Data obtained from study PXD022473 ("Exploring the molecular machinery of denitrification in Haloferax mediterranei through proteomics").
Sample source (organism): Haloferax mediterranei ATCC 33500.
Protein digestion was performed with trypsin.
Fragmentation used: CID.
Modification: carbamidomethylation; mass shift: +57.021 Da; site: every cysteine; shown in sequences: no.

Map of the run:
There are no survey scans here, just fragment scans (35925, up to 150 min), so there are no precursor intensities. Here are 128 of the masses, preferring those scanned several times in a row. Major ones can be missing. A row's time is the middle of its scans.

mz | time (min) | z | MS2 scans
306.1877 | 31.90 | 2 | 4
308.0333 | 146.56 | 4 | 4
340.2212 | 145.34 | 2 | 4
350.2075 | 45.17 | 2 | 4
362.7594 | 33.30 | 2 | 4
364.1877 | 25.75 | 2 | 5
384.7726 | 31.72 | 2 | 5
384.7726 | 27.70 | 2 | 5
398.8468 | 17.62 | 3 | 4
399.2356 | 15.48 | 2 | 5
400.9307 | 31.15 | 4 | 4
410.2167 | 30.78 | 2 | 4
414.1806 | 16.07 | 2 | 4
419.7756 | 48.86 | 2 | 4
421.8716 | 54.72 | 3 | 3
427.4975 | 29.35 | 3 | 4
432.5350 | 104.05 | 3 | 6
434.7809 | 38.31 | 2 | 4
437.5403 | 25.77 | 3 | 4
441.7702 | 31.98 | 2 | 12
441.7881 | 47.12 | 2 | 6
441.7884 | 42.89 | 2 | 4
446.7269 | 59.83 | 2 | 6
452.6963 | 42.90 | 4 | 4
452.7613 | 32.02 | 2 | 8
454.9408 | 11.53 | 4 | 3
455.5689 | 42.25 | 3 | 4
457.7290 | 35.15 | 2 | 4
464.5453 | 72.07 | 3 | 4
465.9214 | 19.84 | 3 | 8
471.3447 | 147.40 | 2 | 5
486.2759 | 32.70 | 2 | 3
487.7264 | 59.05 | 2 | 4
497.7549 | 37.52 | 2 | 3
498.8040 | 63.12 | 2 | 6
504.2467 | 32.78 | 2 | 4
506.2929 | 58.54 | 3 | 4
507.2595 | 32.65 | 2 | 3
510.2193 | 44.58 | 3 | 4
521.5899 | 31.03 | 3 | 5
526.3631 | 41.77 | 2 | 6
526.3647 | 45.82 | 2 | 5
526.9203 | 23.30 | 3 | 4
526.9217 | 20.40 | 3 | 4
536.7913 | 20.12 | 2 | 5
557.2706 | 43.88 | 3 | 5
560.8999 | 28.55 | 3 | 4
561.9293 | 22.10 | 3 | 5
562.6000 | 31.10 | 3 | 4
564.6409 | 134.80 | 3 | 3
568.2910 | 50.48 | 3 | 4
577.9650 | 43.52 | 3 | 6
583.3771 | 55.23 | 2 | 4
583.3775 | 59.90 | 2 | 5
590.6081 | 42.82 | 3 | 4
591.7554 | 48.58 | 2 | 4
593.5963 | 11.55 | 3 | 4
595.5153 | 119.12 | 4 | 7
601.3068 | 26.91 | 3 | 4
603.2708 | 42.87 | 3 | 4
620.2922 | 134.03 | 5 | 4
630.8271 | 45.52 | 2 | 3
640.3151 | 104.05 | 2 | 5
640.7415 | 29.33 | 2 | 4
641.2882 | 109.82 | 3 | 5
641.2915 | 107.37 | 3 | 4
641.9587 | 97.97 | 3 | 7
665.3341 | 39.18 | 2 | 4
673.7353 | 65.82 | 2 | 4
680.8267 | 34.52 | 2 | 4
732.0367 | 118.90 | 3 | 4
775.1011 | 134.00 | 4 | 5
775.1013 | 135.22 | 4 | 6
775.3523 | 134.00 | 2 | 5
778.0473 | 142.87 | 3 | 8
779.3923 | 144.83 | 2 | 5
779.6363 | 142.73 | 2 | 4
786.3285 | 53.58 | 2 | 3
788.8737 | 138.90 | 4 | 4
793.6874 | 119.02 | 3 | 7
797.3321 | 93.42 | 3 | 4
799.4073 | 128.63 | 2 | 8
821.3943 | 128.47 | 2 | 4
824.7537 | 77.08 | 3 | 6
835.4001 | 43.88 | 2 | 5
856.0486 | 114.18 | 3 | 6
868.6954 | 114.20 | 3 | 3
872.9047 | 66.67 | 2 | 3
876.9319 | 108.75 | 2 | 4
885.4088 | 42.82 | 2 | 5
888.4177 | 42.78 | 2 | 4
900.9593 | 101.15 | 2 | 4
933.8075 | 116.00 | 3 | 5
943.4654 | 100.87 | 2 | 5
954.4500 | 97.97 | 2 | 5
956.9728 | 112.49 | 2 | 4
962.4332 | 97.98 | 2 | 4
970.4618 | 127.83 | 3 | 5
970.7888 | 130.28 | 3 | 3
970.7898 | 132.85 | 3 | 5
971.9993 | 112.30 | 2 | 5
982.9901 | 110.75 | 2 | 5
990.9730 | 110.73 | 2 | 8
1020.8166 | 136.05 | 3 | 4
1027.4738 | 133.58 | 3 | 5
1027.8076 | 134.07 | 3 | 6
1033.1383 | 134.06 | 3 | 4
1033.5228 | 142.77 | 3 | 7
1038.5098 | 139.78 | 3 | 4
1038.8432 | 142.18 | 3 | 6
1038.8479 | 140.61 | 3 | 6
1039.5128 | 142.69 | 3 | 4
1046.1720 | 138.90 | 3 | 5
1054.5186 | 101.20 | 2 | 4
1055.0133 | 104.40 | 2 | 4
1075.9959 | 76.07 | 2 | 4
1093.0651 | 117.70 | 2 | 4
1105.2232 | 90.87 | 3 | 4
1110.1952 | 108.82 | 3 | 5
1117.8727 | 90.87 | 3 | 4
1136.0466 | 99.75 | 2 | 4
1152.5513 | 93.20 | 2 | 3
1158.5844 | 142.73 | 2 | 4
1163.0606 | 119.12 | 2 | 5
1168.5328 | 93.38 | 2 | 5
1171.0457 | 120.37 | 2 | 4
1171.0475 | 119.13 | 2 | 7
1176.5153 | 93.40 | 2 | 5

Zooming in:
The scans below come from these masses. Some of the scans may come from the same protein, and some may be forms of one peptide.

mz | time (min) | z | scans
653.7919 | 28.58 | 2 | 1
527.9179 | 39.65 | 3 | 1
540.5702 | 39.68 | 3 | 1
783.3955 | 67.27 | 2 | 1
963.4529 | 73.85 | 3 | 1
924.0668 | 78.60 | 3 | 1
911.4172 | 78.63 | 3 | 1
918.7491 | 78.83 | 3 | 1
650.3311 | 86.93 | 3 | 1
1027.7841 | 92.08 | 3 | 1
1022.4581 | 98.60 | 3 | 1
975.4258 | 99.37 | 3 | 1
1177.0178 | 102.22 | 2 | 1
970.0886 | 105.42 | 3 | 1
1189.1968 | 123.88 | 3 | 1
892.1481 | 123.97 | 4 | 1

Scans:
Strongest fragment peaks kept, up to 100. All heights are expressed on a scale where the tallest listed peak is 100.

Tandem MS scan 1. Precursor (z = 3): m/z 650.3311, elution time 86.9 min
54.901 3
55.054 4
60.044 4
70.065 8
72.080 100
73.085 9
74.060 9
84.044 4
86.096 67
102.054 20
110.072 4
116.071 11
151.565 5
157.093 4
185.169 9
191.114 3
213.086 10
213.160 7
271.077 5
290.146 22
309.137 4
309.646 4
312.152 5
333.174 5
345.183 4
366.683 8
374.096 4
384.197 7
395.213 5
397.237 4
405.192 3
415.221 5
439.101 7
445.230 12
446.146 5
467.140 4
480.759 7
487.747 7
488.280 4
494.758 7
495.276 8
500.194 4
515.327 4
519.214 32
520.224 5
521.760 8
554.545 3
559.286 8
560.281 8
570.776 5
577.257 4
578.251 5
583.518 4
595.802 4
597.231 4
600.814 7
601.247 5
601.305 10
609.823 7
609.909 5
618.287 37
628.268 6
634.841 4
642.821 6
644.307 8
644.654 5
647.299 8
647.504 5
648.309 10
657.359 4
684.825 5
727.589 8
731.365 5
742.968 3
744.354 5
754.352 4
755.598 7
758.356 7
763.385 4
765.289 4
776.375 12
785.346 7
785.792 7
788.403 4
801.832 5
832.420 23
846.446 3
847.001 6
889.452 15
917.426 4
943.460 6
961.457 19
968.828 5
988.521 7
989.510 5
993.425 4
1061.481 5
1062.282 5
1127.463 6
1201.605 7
Labelled peaks:
290.146  y2
519.214  y4
618.287  y5
309.646  y5++
731.365  y6
832.420  y7
961.457  y8
384.197  b3
648.309  b5
776.375  b6
889.452  b7
445.230  b7++
988.521  b8
494.758  b8++
559.286  b9++
609.823  b10++
601.247  y5-NH3
943.460  y8-H2O
521.760  y9-H2O++
642.821  y11-NH3++
758.356  b6-H2O
1201.605  b10-NH3
600.814  b10-H2O++
601.305  b10-NH3++
657.359  b11-H2O++
644.654  prec-NH3+++
213.160  internal-LV
72.080  imm. V
74.060  imm. T
84.044  imm. E-H2O
86.096  imm. L/I
102.054  imm. E
110.072  imm. H
Shortlist:
1) VFHYTQLVETLVNDDR [99%]
Source protein: 4Fe-4S dicluster domain-containing protein (hdrD, I3R150)

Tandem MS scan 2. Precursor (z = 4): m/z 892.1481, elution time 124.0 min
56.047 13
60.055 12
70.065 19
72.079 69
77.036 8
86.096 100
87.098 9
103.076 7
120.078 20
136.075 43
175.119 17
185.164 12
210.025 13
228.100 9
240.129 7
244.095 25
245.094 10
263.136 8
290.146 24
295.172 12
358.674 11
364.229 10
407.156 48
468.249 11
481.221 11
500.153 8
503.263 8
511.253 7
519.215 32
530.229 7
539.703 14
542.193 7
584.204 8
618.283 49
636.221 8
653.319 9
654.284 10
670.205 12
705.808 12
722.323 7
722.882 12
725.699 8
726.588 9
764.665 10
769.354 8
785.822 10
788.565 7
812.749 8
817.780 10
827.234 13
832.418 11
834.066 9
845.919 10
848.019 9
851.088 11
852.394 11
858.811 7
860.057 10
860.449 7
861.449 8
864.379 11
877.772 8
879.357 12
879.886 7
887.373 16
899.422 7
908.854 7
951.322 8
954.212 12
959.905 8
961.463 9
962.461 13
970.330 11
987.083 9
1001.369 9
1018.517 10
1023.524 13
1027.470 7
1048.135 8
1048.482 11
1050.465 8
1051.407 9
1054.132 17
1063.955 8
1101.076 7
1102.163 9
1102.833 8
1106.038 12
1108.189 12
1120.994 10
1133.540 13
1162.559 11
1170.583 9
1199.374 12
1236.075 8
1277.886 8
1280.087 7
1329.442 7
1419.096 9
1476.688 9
Compared with scan 1, the neutral mass is about 1616.59 Da heavier. Recurring here: scan 1's y2, y4, y5, y7 and y8.
Labelled peaks:
175.119  y1
290.146  y2
519.215  y4
618.283  y5
832.418  y7
961.463  y8
1023.524  y17++
1162.559  y19++
1236.075  y20++
1108.189  y27+++
244.095  b2
407.156  b3
70.065  imm. P
72.079  imm. V
86.096  imm. L/I
120.078  imm. F
136.075  imm. Y
87.098  imm. L/I iso1
Shortlist:
1) NEYPEMDESFDYPVFHYTQLVETLVNDDR [90%]
Source protein: 4Fe-4S dicluster domain-containing protein (hdrD, I3R150)

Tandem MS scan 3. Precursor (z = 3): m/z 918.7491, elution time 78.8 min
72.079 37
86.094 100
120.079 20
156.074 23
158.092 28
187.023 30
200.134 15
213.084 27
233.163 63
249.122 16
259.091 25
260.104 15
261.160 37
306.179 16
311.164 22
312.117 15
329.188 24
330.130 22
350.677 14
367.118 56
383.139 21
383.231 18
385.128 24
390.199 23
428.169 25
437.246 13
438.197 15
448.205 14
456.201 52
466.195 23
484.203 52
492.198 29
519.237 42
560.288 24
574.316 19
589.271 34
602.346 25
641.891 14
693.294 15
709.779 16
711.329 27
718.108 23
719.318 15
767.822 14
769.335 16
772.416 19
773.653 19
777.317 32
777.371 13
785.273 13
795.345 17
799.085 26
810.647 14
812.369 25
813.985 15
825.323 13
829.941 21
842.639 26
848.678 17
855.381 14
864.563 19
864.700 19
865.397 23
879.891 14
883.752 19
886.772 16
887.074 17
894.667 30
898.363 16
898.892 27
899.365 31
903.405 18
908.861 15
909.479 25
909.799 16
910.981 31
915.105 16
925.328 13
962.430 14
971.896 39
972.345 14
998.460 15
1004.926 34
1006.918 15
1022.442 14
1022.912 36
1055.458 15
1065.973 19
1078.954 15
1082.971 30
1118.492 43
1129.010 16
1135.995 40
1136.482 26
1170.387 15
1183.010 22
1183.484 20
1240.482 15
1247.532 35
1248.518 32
Labelled peaks: none
Shortlist: no peptide assigned

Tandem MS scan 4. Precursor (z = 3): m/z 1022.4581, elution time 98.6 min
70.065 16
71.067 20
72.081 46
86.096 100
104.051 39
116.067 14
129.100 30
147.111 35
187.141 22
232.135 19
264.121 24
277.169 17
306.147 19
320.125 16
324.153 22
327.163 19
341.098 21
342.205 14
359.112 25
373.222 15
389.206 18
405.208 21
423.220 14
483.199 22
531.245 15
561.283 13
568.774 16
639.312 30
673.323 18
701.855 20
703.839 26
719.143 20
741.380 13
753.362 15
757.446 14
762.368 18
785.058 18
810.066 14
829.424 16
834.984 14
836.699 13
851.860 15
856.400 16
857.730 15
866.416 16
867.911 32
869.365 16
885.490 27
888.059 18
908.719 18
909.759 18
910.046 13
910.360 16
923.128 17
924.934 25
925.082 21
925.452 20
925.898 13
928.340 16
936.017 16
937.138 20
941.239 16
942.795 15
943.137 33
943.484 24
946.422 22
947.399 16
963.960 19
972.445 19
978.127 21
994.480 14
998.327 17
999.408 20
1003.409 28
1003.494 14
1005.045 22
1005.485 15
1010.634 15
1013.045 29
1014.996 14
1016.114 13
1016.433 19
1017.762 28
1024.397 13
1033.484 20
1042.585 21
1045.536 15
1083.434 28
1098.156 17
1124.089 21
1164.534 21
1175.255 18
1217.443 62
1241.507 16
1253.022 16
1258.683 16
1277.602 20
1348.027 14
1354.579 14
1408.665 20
Labelled peaks:
147.111  y1
423.220  y3
928.340  y7
1217.443  y10
1016.433  y17++
741.380  b7
1033.484  b9
1164.534  b10
1277.602  b11
639.312  b11++
753.362  b13++
867.911  b15++
1003.494  b18++
405.208  y3-H2O
306.147  b6-NH3++
994.480  b18-H2O++
1016.114  prec-H2O+++
72.081  imm. V
86.096  imm. L/I
104.051  imm. M
Shortlist:
1) RVGEEGLYEMLVEDNISAMDDCDFEK via the M+1 peak [65%]
Source protein: 4Fe-4S dicluster domain-containing protein (hdrD, I3R150), if the peptide is right

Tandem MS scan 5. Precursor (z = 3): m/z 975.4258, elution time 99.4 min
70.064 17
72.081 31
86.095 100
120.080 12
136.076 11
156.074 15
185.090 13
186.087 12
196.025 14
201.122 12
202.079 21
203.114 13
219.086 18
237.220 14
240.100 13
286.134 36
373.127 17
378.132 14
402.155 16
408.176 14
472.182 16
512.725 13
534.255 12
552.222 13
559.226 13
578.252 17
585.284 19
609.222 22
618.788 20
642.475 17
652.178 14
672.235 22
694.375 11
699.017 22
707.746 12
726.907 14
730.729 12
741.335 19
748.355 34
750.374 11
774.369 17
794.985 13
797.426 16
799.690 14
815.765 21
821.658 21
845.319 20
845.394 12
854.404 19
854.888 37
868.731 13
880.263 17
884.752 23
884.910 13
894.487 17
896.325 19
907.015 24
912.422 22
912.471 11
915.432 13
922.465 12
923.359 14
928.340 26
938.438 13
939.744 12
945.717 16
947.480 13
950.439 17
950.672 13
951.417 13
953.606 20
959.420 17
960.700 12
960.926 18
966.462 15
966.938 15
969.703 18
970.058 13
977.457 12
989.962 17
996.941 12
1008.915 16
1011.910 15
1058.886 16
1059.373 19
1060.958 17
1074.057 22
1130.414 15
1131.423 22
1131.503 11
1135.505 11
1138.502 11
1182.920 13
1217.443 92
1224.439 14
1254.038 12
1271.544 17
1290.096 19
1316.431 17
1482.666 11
Labelled peaks:
928.340  y7
1059.373  y8
1130.414  y9
1217.443  y10
609.222  y10++
286.134  b3
585.284  b6
748.355  b7
72.081  imm. V
86.095  imm. L/I
120.080  imm. F
136.076  imm. Y
1131.423  y9 iso1
Shortlist:
1) VGEEGLYEM(ox)LVEDNISAMDDCDFEK [90%]
Source protein: 4Fe-4S dicluster domain-containing protein (hdrD, I3R150)

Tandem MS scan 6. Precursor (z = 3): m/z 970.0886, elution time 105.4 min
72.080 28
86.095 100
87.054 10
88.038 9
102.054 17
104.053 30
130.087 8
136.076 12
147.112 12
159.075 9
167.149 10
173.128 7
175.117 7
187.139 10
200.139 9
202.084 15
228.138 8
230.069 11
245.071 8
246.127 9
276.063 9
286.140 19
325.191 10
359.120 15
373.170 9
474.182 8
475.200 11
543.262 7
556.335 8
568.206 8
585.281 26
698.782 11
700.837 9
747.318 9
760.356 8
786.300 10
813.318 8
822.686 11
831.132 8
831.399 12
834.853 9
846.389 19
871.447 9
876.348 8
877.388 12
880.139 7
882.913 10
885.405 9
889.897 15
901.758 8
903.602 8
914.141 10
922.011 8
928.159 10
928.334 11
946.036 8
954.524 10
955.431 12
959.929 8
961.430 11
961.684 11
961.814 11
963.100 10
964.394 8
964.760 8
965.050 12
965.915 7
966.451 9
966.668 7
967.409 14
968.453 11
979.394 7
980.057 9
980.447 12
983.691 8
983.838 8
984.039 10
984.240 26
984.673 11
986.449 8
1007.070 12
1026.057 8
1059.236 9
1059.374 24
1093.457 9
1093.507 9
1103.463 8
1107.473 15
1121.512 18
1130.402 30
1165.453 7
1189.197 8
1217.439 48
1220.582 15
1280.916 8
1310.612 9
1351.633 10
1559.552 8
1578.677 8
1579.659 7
Compared with scan 5, the neutral mass is about 16.01 Da lighter. Shared peaks include scan 5's b3, b6, y7, y8, y9 and y10.
Labelled peaks:
147.112  y1
813.318  y6
928.334  y7
1059.374  y8
1130.402  y9
1217.439  y10
286.140  b3
585.281  b6
877.388  b8
1121.512  b10
1220.582  b11
1578.677  b14
130.087  y1-NH3
964.394  prec-NH3+++
359.120  internal-EDN
72.080  imm. V
86.095  imm. L/I
87.054  imm. N
88.038  imm. D
102.054  imm. E
104.053  imm. M
136.076  imm. Y
Shortlist:
1) VGEEGLYEMLVEDNISAMDDCDFEK [90%]
Source protein: 4Fe-4S dicluster domain-containing protein (hdrD, I3R150)

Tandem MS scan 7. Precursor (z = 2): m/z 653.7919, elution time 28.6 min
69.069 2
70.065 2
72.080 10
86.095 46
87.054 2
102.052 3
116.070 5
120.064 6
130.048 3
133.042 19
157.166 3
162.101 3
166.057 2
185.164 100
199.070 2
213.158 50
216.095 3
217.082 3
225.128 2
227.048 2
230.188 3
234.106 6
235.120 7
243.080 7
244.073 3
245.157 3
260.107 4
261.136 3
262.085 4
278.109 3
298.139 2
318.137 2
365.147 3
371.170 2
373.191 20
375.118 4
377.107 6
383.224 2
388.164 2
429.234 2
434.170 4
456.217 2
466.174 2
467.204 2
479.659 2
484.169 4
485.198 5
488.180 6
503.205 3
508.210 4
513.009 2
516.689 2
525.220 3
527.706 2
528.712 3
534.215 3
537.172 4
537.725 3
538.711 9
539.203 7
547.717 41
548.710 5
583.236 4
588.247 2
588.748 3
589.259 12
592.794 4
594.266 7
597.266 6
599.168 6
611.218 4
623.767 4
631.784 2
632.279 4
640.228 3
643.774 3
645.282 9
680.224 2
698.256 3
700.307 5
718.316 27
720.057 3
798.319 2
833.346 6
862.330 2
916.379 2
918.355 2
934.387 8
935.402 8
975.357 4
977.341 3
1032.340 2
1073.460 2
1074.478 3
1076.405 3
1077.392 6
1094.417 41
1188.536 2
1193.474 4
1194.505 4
Labelled peaks:
120.064  y1
234.106  y2
718.316  y6
833.346  y7
934.387  y8
1094.417  y9
547.717  y9++
1193.474  y10
213.158  b2
373.191  b3
589.259  b5
1073.460  b9
594.266  b10++
216.095  y2-H2O
217.082  y2-NH3
700.307  y6-H2O
916.379  y8-H2O
1076.405  y9-H2O
1077.392  y9-NH3
538.711  y9-H2O++
539.203  y9-NH3++
588.247  y10-H2O++
185.164  a2
645.282  prec-NH3++
235.120  internal-PH
244.073  internal-CT-H2O
260.107  internal-VC
262.085  internal-CT
365.147  internal-SYN
70.065  imm. P
72.080  imm. V
86.095  imm. L/I
87.054  imm. N
133.042  imm. C(cam)
588.748  y10-H2O++ iso1
Shortlist:
1) IVCTDPHSYNT [99%]
Source protein: 4Fe-4S dicluster domain-containing protein (hdrD, I3R150)

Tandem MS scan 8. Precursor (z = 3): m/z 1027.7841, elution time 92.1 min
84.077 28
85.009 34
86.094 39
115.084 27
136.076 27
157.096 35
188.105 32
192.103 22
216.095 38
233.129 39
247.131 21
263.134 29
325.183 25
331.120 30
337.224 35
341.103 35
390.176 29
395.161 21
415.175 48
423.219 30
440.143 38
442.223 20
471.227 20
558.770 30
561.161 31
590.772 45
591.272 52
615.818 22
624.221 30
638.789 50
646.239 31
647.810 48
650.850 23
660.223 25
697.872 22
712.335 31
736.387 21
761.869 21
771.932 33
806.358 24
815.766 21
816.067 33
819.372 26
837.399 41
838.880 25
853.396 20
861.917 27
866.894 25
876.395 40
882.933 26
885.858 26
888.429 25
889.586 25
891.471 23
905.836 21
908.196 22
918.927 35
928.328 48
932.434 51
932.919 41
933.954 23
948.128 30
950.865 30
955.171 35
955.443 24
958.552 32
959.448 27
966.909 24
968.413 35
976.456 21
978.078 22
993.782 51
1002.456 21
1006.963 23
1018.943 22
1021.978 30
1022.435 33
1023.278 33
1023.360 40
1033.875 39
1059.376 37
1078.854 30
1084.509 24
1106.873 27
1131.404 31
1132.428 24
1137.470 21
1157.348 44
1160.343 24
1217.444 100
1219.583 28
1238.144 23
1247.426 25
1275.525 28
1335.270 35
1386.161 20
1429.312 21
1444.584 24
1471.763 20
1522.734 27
Labelled peaks: none
Shortlist: not identified

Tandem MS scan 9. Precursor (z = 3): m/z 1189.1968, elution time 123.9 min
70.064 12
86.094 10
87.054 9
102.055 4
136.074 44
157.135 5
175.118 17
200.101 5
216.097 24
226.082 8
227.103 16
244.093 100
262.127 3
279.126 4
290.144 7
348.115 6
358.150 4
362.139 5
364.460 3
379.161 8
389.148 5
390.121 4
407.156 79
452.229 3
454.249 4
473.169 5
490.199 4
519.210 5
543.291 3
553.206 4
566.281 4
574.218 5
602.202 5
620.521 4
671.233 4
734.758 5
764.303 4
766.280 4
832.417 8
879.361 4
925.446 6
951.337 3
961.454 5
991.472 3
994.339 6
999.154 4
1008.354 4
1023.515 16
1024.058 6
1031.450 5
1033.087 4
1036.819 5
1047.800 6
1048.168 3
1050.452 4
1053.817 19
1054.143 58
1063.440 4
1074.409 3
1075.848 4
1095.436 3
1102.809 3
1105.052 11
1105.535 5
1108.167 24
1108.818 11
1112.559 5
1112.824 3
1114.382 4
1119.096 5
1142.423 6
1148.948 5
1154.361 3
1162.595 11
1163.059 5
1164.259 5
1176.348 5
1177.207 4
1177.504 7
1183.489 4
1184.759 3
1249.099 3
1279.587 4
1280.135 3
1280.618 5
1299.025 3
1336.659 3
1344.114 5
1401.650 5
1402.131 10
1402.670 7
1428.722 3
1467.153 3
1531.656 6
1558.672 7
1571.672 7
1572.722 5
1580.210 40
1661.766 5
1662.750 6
The same neutral mass as scan 2, in a different charge state and at about the same time. Recurring here: scan 2's b3, y1, y2, y4, y7, y8, y17++ and y27+++.
Labelled peaks:
175.118  y1
290.144  y2
519.210  y4
832.417  y7
961.454  y8
925.446  y15++
1023.515  y17++
1105.052  y18++
1344.114  y22++
1401.650  y23++
1467.153  y24++
1580.210  y26++
1661.766  y27++
1108.167  y27+++
244.093  b2
407.156  b3
764.303  b6
1008.354  b8
1571.672  y26-NH3++
226.082  b2-H2O
389.148  b3-H2O
1572.722  b26-NH3++
87.054  a1
216.097  a2
379.161  a3
227.103  internal-PE
473.169  internal-PEMD
70.064  imm. P
86.094  imm. L/I
102.055  imm. E
136.074  imm. Y
Shortlist:
1) NEYPEMDESFDYPVFHYTQLVETLVNDDR [99%]
Source protein: 4Fe-4S dicluster domain-containing protein (hdrD, I3R150)

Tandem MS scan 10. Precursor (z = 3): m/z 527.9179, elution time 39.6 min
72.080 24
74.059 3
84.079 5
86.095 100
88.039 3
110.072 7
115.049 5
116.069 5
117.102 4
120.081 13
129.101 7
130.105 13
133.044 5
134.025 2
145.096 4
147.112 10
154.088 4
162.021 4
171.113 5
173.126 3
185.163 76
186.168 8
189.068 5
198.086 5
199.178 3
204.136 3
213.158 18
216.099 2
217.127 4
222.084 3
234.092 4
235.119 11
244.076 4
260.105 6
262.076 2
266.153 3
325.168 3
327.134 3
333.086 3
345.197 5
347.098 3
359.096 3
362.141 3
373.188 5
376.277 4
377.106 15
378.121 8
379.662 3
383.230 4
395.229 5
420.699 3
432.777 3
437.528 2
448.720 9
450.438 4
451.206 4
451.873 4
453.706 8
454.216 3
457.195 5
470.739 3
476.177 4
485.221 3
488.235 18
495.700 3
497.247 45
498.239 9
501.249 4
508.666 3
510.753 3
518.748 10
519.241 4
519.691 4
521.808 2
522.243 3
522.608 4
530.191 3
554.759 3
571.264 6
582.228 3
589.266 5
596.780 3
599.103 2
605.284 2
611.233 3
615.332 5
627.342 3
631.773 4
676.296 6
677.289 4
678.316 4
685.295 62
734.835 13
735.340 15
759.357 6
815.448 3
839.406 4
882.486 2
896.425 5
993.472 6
Against scan 7, this peptide measures about 275.16 Da heavier. The peaks in common include scan 7's b2, b3 and b5. Shifted by that mass, divided by the ion's charge: scan 7's y1 to 395.229 (y3 here), y6 to 993.472 (y8 here), y9++ to 685.295 (y11++ here).
Labelled peaks:
147.112  y1
74.059  y1++
395.229  y3
759.357  y6
896.425  y7
448.720  y7++
993.472  y8
497.247  y8++
554.759  y9++
605.284  y10++
685.295  y11++
734.835  y12++
213.158  b2
373.188  b3
589.266  b5
129.101  y1-H2O
488.235  y8-H2O++
676.296  y11-H2O++
571.264  b5-H2O
185.163  a2
345.197  a3
522.243  prec-NH3+++
198.086  internal-NT-H2O
216.099  internal-NT
235.119  internal-PH
260.105  internal-VC
476.177  internal-VCTD
72.080  imm. V
86.095  imm. L/I
88.039  imm. D
110.072  imm. H
120.081  imm. F
133.044  imm. C(cam)
186.168  a2 iso1
735.340  y12++ iso1
Shortlist:
1) IVCTDPHSYNTFK [99%]
Source protein: 4Fe-4S dicluster domain-containing protein (hdrD, I3R150)

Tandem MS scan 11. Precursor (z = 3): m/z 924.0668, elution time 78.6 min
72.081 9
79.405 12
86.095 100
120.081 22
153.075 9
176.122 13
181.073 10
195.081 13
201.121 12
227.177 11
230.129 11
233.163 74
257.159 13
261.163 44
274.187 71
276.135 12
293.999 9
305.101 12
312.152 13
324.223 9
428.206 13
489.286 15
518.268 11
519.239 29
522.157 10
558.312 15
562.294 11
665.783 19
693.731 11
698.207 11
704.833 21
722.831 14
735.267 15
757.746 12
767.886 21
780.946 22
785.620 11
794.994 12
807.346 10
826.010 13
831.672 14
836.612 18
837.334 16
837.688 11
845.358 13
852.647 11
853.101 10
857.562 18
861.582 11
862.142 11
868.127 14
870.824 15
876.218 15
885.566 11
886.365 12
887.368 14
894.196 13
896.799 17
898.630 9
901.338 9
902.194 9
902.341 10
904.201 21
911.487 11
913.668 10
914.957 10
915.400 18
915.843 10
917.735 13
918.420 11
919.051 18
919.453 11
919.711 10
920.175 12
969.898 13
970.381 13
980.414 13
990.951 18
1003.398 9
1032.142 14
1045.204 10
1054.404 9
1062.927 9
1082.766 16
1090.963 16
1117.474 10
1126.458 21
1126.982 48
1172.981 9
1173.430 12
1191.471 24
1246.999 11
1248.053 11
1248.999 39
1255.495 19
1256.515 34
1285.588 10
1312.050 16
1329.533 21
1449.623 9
Labelled peaks: none
Shortlist: unidentified

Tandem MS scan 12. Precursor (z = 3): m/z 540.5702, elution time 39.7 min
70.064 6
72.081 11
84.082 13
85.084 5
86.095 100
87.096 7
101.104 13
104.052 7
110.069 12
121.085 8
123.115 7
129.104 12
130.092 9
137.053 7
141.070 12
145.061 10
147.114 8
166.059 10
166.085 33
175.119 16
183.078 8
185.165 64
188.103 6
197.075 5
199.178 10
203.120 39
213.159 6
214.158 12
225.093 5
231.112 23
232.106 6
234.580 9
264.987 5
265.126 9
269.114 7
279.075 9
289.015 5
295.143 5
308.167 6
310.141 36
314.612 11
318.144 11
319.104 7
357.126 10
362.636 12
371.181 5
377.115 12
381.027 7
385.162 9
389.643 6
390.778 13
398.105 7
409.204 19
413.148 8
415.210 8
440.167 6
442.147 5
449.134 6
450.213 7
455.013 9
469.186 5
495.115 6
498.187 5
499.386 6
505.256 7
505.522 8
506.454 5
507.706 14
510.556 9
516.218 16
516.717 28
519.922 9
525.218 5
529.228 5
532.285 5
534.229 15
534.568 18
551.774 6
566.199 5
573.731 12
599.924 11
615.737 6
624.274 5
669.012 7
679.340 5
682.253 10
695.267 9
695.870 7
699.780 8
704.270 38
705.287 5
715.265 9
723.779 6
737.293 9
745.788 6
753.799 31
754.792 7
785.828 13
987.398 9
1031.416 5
Labelled peaks: none
Shortlist: unknown

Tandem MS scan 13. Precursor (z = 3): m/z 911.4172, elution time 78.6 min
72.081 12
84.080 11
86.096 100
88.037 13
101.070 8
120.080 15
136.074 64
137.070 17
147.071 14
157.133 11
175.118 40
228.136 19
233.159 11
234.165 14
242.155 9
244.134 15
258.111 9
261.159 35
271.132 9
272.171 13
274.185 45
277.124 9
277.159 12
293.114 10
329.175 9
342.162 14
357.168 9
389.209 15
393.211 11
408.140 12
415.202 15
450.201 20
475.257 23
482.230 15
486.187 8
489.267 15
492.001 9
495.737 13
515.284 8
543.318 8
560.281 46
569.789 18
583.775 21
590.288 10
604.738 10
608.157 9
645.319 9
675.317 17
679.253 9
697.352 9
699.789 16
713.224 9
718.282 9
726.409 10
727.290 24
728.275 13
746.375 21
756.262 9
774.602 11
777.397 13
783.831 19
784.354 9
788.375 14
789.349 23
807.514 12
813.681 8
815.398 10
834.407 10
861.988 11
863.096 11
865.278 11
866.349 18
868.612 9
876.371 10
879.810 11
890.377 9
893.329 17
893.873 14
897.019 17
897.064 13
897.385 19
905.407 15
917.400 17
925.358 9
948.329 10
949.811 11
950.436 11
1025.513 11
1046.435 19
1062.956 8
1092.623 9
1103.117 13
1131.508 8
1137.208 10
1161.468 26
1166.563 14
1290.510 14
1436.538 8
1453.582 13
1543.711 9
Labelled peaks:
175.118  y1
274.185  y2
389.209  y3
560.281  y5
675.317  y6
789.349  y7
917.400  y8
1046.435  y9
1161.468  y10
1290.510  y11
1453.582  y12
727.290  y12++
783.831  y13++
950.436  y16++
261.159  b2
590.288  b5
746.375  b7
1166.563  b11
450.201  y8-H2O++
1436.538  y12-NH3
718.282  y12-H2O++
1062.956  y19-H2O++
815.398  b8-H2O
233.159  a2
905.407  prec-H2O+++
293.114  internal-YE
408.140  internal-YED
72.081  imm. V
86.096  imm. L/I
101.070  imm. Q
120.080  imm. F
136.074  imm. Y
Shortlist:
1) IFEEAGVSYGILYEDEQNDGNDVR [99%]
Source protein: 4Fe-4S dicluster domain-containing protein (hdrD, I3R150)

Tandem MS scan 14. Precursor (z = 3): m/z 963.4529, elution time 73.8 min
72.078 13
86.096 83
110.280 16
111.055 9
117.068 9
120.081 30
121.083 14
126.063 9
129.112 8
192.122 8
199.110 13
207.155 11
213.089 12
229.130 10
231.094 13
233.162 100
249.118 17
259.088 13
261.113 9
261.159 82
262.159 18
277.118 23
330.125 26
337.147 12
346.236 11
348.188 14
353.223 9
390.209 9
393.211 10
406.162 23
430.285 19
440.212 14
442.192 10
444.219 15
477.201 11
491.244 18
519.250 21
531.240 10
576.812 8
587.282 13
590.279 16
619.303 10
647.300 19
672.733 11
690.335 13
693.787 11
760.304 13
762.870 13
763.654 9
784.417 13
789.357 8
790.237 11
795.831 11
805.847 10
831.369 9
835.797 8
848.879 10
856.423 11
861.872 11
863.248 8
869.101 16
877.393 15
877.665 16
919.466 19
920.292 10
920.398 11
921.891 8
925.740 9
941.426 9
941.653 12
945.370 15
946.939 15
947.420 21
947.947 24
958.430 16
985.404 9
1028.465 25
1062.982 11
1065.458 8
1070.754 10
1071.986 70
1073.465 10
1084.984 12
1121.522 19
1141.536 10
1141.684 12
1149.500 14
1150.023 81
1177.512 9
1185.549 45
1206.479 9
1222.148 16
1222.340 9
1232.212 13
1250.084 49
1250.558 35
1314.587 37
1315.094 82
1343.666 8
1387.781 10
Relative to scan 13, the neutral mass is about 156.11 Da heavier. Shared peaks include that scan's b2 and b5. Moved by the same mass, divided by the ion's charge: that scan's y2 to 430.285 (y3 here), y13++ to 861.872 (y14++ here).
Labelled peaks:
430.285  y3
861.872  y14++
946.939  y16++
1028.465  y17++
1071.986  y18++
1121.522  y19++
1150.023  y20++
1185.549  y21++
1250.084  y22++
1314.587  y23++
261.159  b2
390.209  b3
519.250  b4
590.279  b5
647.300  b6
1062.982  y18-H2O++
1141.536  y20-NH3++
233.162  a2
619.303  a6
277.118  internal-FE
406.162  internal-FEE
72.078  imm. V
86.096  imm. L/I
120.081  imm. F
129.112  imm. R
1315.094  y23++ iso1
Shortlist:
1) IFEEAGVSYGILYEDEQNDGNDVRR [90%]
Source protein: 4Fe-4S dicluster domain-containing protein (hdrD, I3R150)

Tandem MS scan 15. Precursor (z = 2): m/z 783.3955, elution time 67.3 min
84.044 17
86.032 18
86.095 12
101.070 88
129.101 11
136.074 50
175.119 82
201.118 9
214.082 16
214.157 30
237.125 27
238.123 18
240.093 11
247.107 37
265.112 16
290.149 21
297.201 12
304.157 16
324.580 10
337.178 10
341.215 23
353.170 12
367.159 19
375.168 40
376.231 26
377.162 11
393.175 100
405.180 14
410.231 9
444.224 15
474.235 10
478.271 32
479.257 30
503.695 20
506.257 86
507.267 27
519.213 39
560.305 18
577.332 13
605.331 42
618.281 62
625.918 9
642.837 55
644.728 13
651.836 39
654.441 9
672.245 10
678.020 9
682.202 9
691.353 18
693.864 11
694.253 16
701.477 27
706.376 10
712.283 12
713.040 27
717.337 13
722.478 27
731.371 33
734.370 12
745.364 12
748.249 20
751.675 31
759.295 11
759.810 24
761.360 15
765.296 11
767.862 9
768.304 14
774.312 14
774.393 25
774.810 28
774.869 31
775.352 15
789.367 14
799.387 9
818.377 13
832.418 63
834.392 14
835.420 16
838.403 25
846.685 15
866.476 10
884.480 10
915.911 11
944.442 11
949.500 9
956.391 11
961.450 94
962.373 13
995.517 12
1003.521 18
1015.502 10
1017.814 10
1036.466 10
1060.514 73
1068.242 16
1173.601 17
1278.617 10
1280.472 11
Compared with scan 1, this peptide measures about 383.20 Da lighter. Shared peaks include that scan's y2, y4, y5, y6, y7 and y8. Shifted by that mass: scan 1's b6 to 393.175 (b3 here), b7 to 506.257 (b4 here), b8 to 605.331 (b5 here).
Labelled peaks:
175.119  y1
290.149  y2
405.180  y3
519.213  y4
618.281  y5
731.371  y6
832.418  y7
961.450  y8
1060.514  y9
1173.601  y10
393.175  b3
506.257  b4
605.331  b5
734.370  b6
835.420  b7
944.442  y8-NH3
642.837  y11-NH3++
247.107  b2-H2O
375.168  b3-H2O
717.337  b6-NH3
237.125  a2
577.332  a5
706.376  a6
774.393  prec-H2O++
774.869  prec-NH3++
341.215  internal-QLV
84.044  imm. E-H2O
86.095  imm. L/I
101.070  imm. Q
136.074  imm. Y
Shortlist:
1) YTQLVETLVNDDR [99%]
Source protein: 4Fe-4S dicluster domain-containing protein (hdrD, I3R150)

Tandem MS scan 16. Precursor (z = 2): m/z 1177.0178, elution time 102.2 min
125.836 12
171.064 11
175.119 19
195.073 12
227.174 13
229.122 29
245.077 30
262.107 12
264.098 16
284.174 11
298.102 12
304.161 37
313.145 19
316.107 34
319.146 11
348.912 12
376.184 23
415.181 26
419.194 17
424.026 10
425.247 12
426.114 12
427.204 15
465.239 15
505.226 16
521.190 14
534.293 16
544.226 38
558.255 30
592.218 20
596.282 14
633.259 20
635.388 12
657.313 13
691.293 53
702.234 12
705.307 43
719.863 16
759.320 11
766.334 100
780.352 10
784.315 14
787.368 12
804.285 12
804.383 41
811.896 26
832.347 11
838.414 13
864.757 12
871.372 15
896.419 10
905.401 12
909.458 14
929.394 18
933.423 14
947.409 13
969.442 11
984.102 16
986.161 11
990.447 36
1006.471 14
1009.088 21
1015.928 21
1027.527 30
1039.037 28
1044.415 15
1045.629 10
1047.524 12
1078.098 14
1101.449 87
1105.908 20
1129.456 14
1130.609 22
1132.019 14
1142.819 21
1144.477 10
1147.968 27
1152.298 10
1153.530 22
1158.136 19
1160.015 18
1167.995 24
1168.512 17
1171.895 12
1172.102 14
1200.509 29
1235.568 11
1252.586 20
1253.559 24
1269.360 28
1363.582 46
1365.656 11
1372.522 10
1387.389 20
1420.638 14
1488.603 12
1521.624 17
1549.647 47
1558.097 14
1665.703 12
Labelled peaks:
175.119  y1
304.161  y2
419.194  y3
766.334  y6
929.394  y7
1044.415  y8
1101.449  y9
1200.509  y10
1363.582  y11
1549.647  y12
905.401  y14++
245.077  b2
415.181  b4
544.226  b5
691.293  b6
804.383  b7
990.447  b8
1153.530  b9
1252.586  b10
896.419  y14-H2O++
298.102  b3-H2O
1167.995  prec-H2O++
1168.512  prec-NH3++
376.184  internal-VEF
Shortlist:
1) DEAVEFLWYVGDYPSYDER [99%]
Source protein: 4Fe-4S dicluster domain-containing protein (hdrD, I3R150)

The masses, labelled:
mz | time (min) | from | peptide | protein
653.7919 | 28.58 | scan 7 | IVCTDPHSYNT | hdrD
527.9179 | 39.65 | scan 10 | IVCTDPHSYNTFK | hdrD
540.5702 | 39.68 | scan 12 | unlabelled | -
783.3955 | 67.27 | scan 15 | YTQLVETLVNDDR | hdrD
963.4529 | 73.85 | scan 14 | IFEEAGVSYGILYEDEQNDGNDVRR | hdrD
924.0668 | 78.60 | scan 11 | unlabelled | -
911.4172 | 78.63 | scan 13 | IFEEAGVSYGILYEDEQNDGNDVR | hdrD
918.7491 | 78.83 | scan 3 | unlabelled | -
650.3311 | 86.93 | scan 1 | VFHYTQLVETLVNDDR | hdrD
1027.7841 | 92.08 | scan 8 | unlabelled | -
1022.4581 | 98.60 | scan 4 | RVGEEGLYEMLVEDNISAMDDCDFEK via the M+1 peak (uncertain) | hdrD, if the peptide is right
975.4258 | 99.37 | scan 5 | VGEEGLYEM(ox)LVEDNISAMDDCDFEK | hdrD
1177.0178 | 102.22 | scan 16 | DEAVEFLWYVGDYPSYDER | hdrD
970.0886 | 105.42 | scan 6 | VGEEGLYEMLVEDNISAMDDCDFEK | hdrD
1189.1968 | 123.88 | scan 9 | NEYPEMDESFDYPVFHYTQLVETLVNDDR | hdrD
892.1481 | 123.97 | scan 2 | NEYPEMDESFDYPVFHYTQLVETLVNDDR | hdrD

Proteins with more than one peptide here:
- Scans 1, 2, 5, 6, 7, 9, 10, 13, 14, 15 and 16: 9 peptides of 4Fe-4S dicluster domain-containing protein (hdrD, I3R150). These scans cover residues 437-455 and 466-557 of its 704 residues. Scan 4 may belong here too.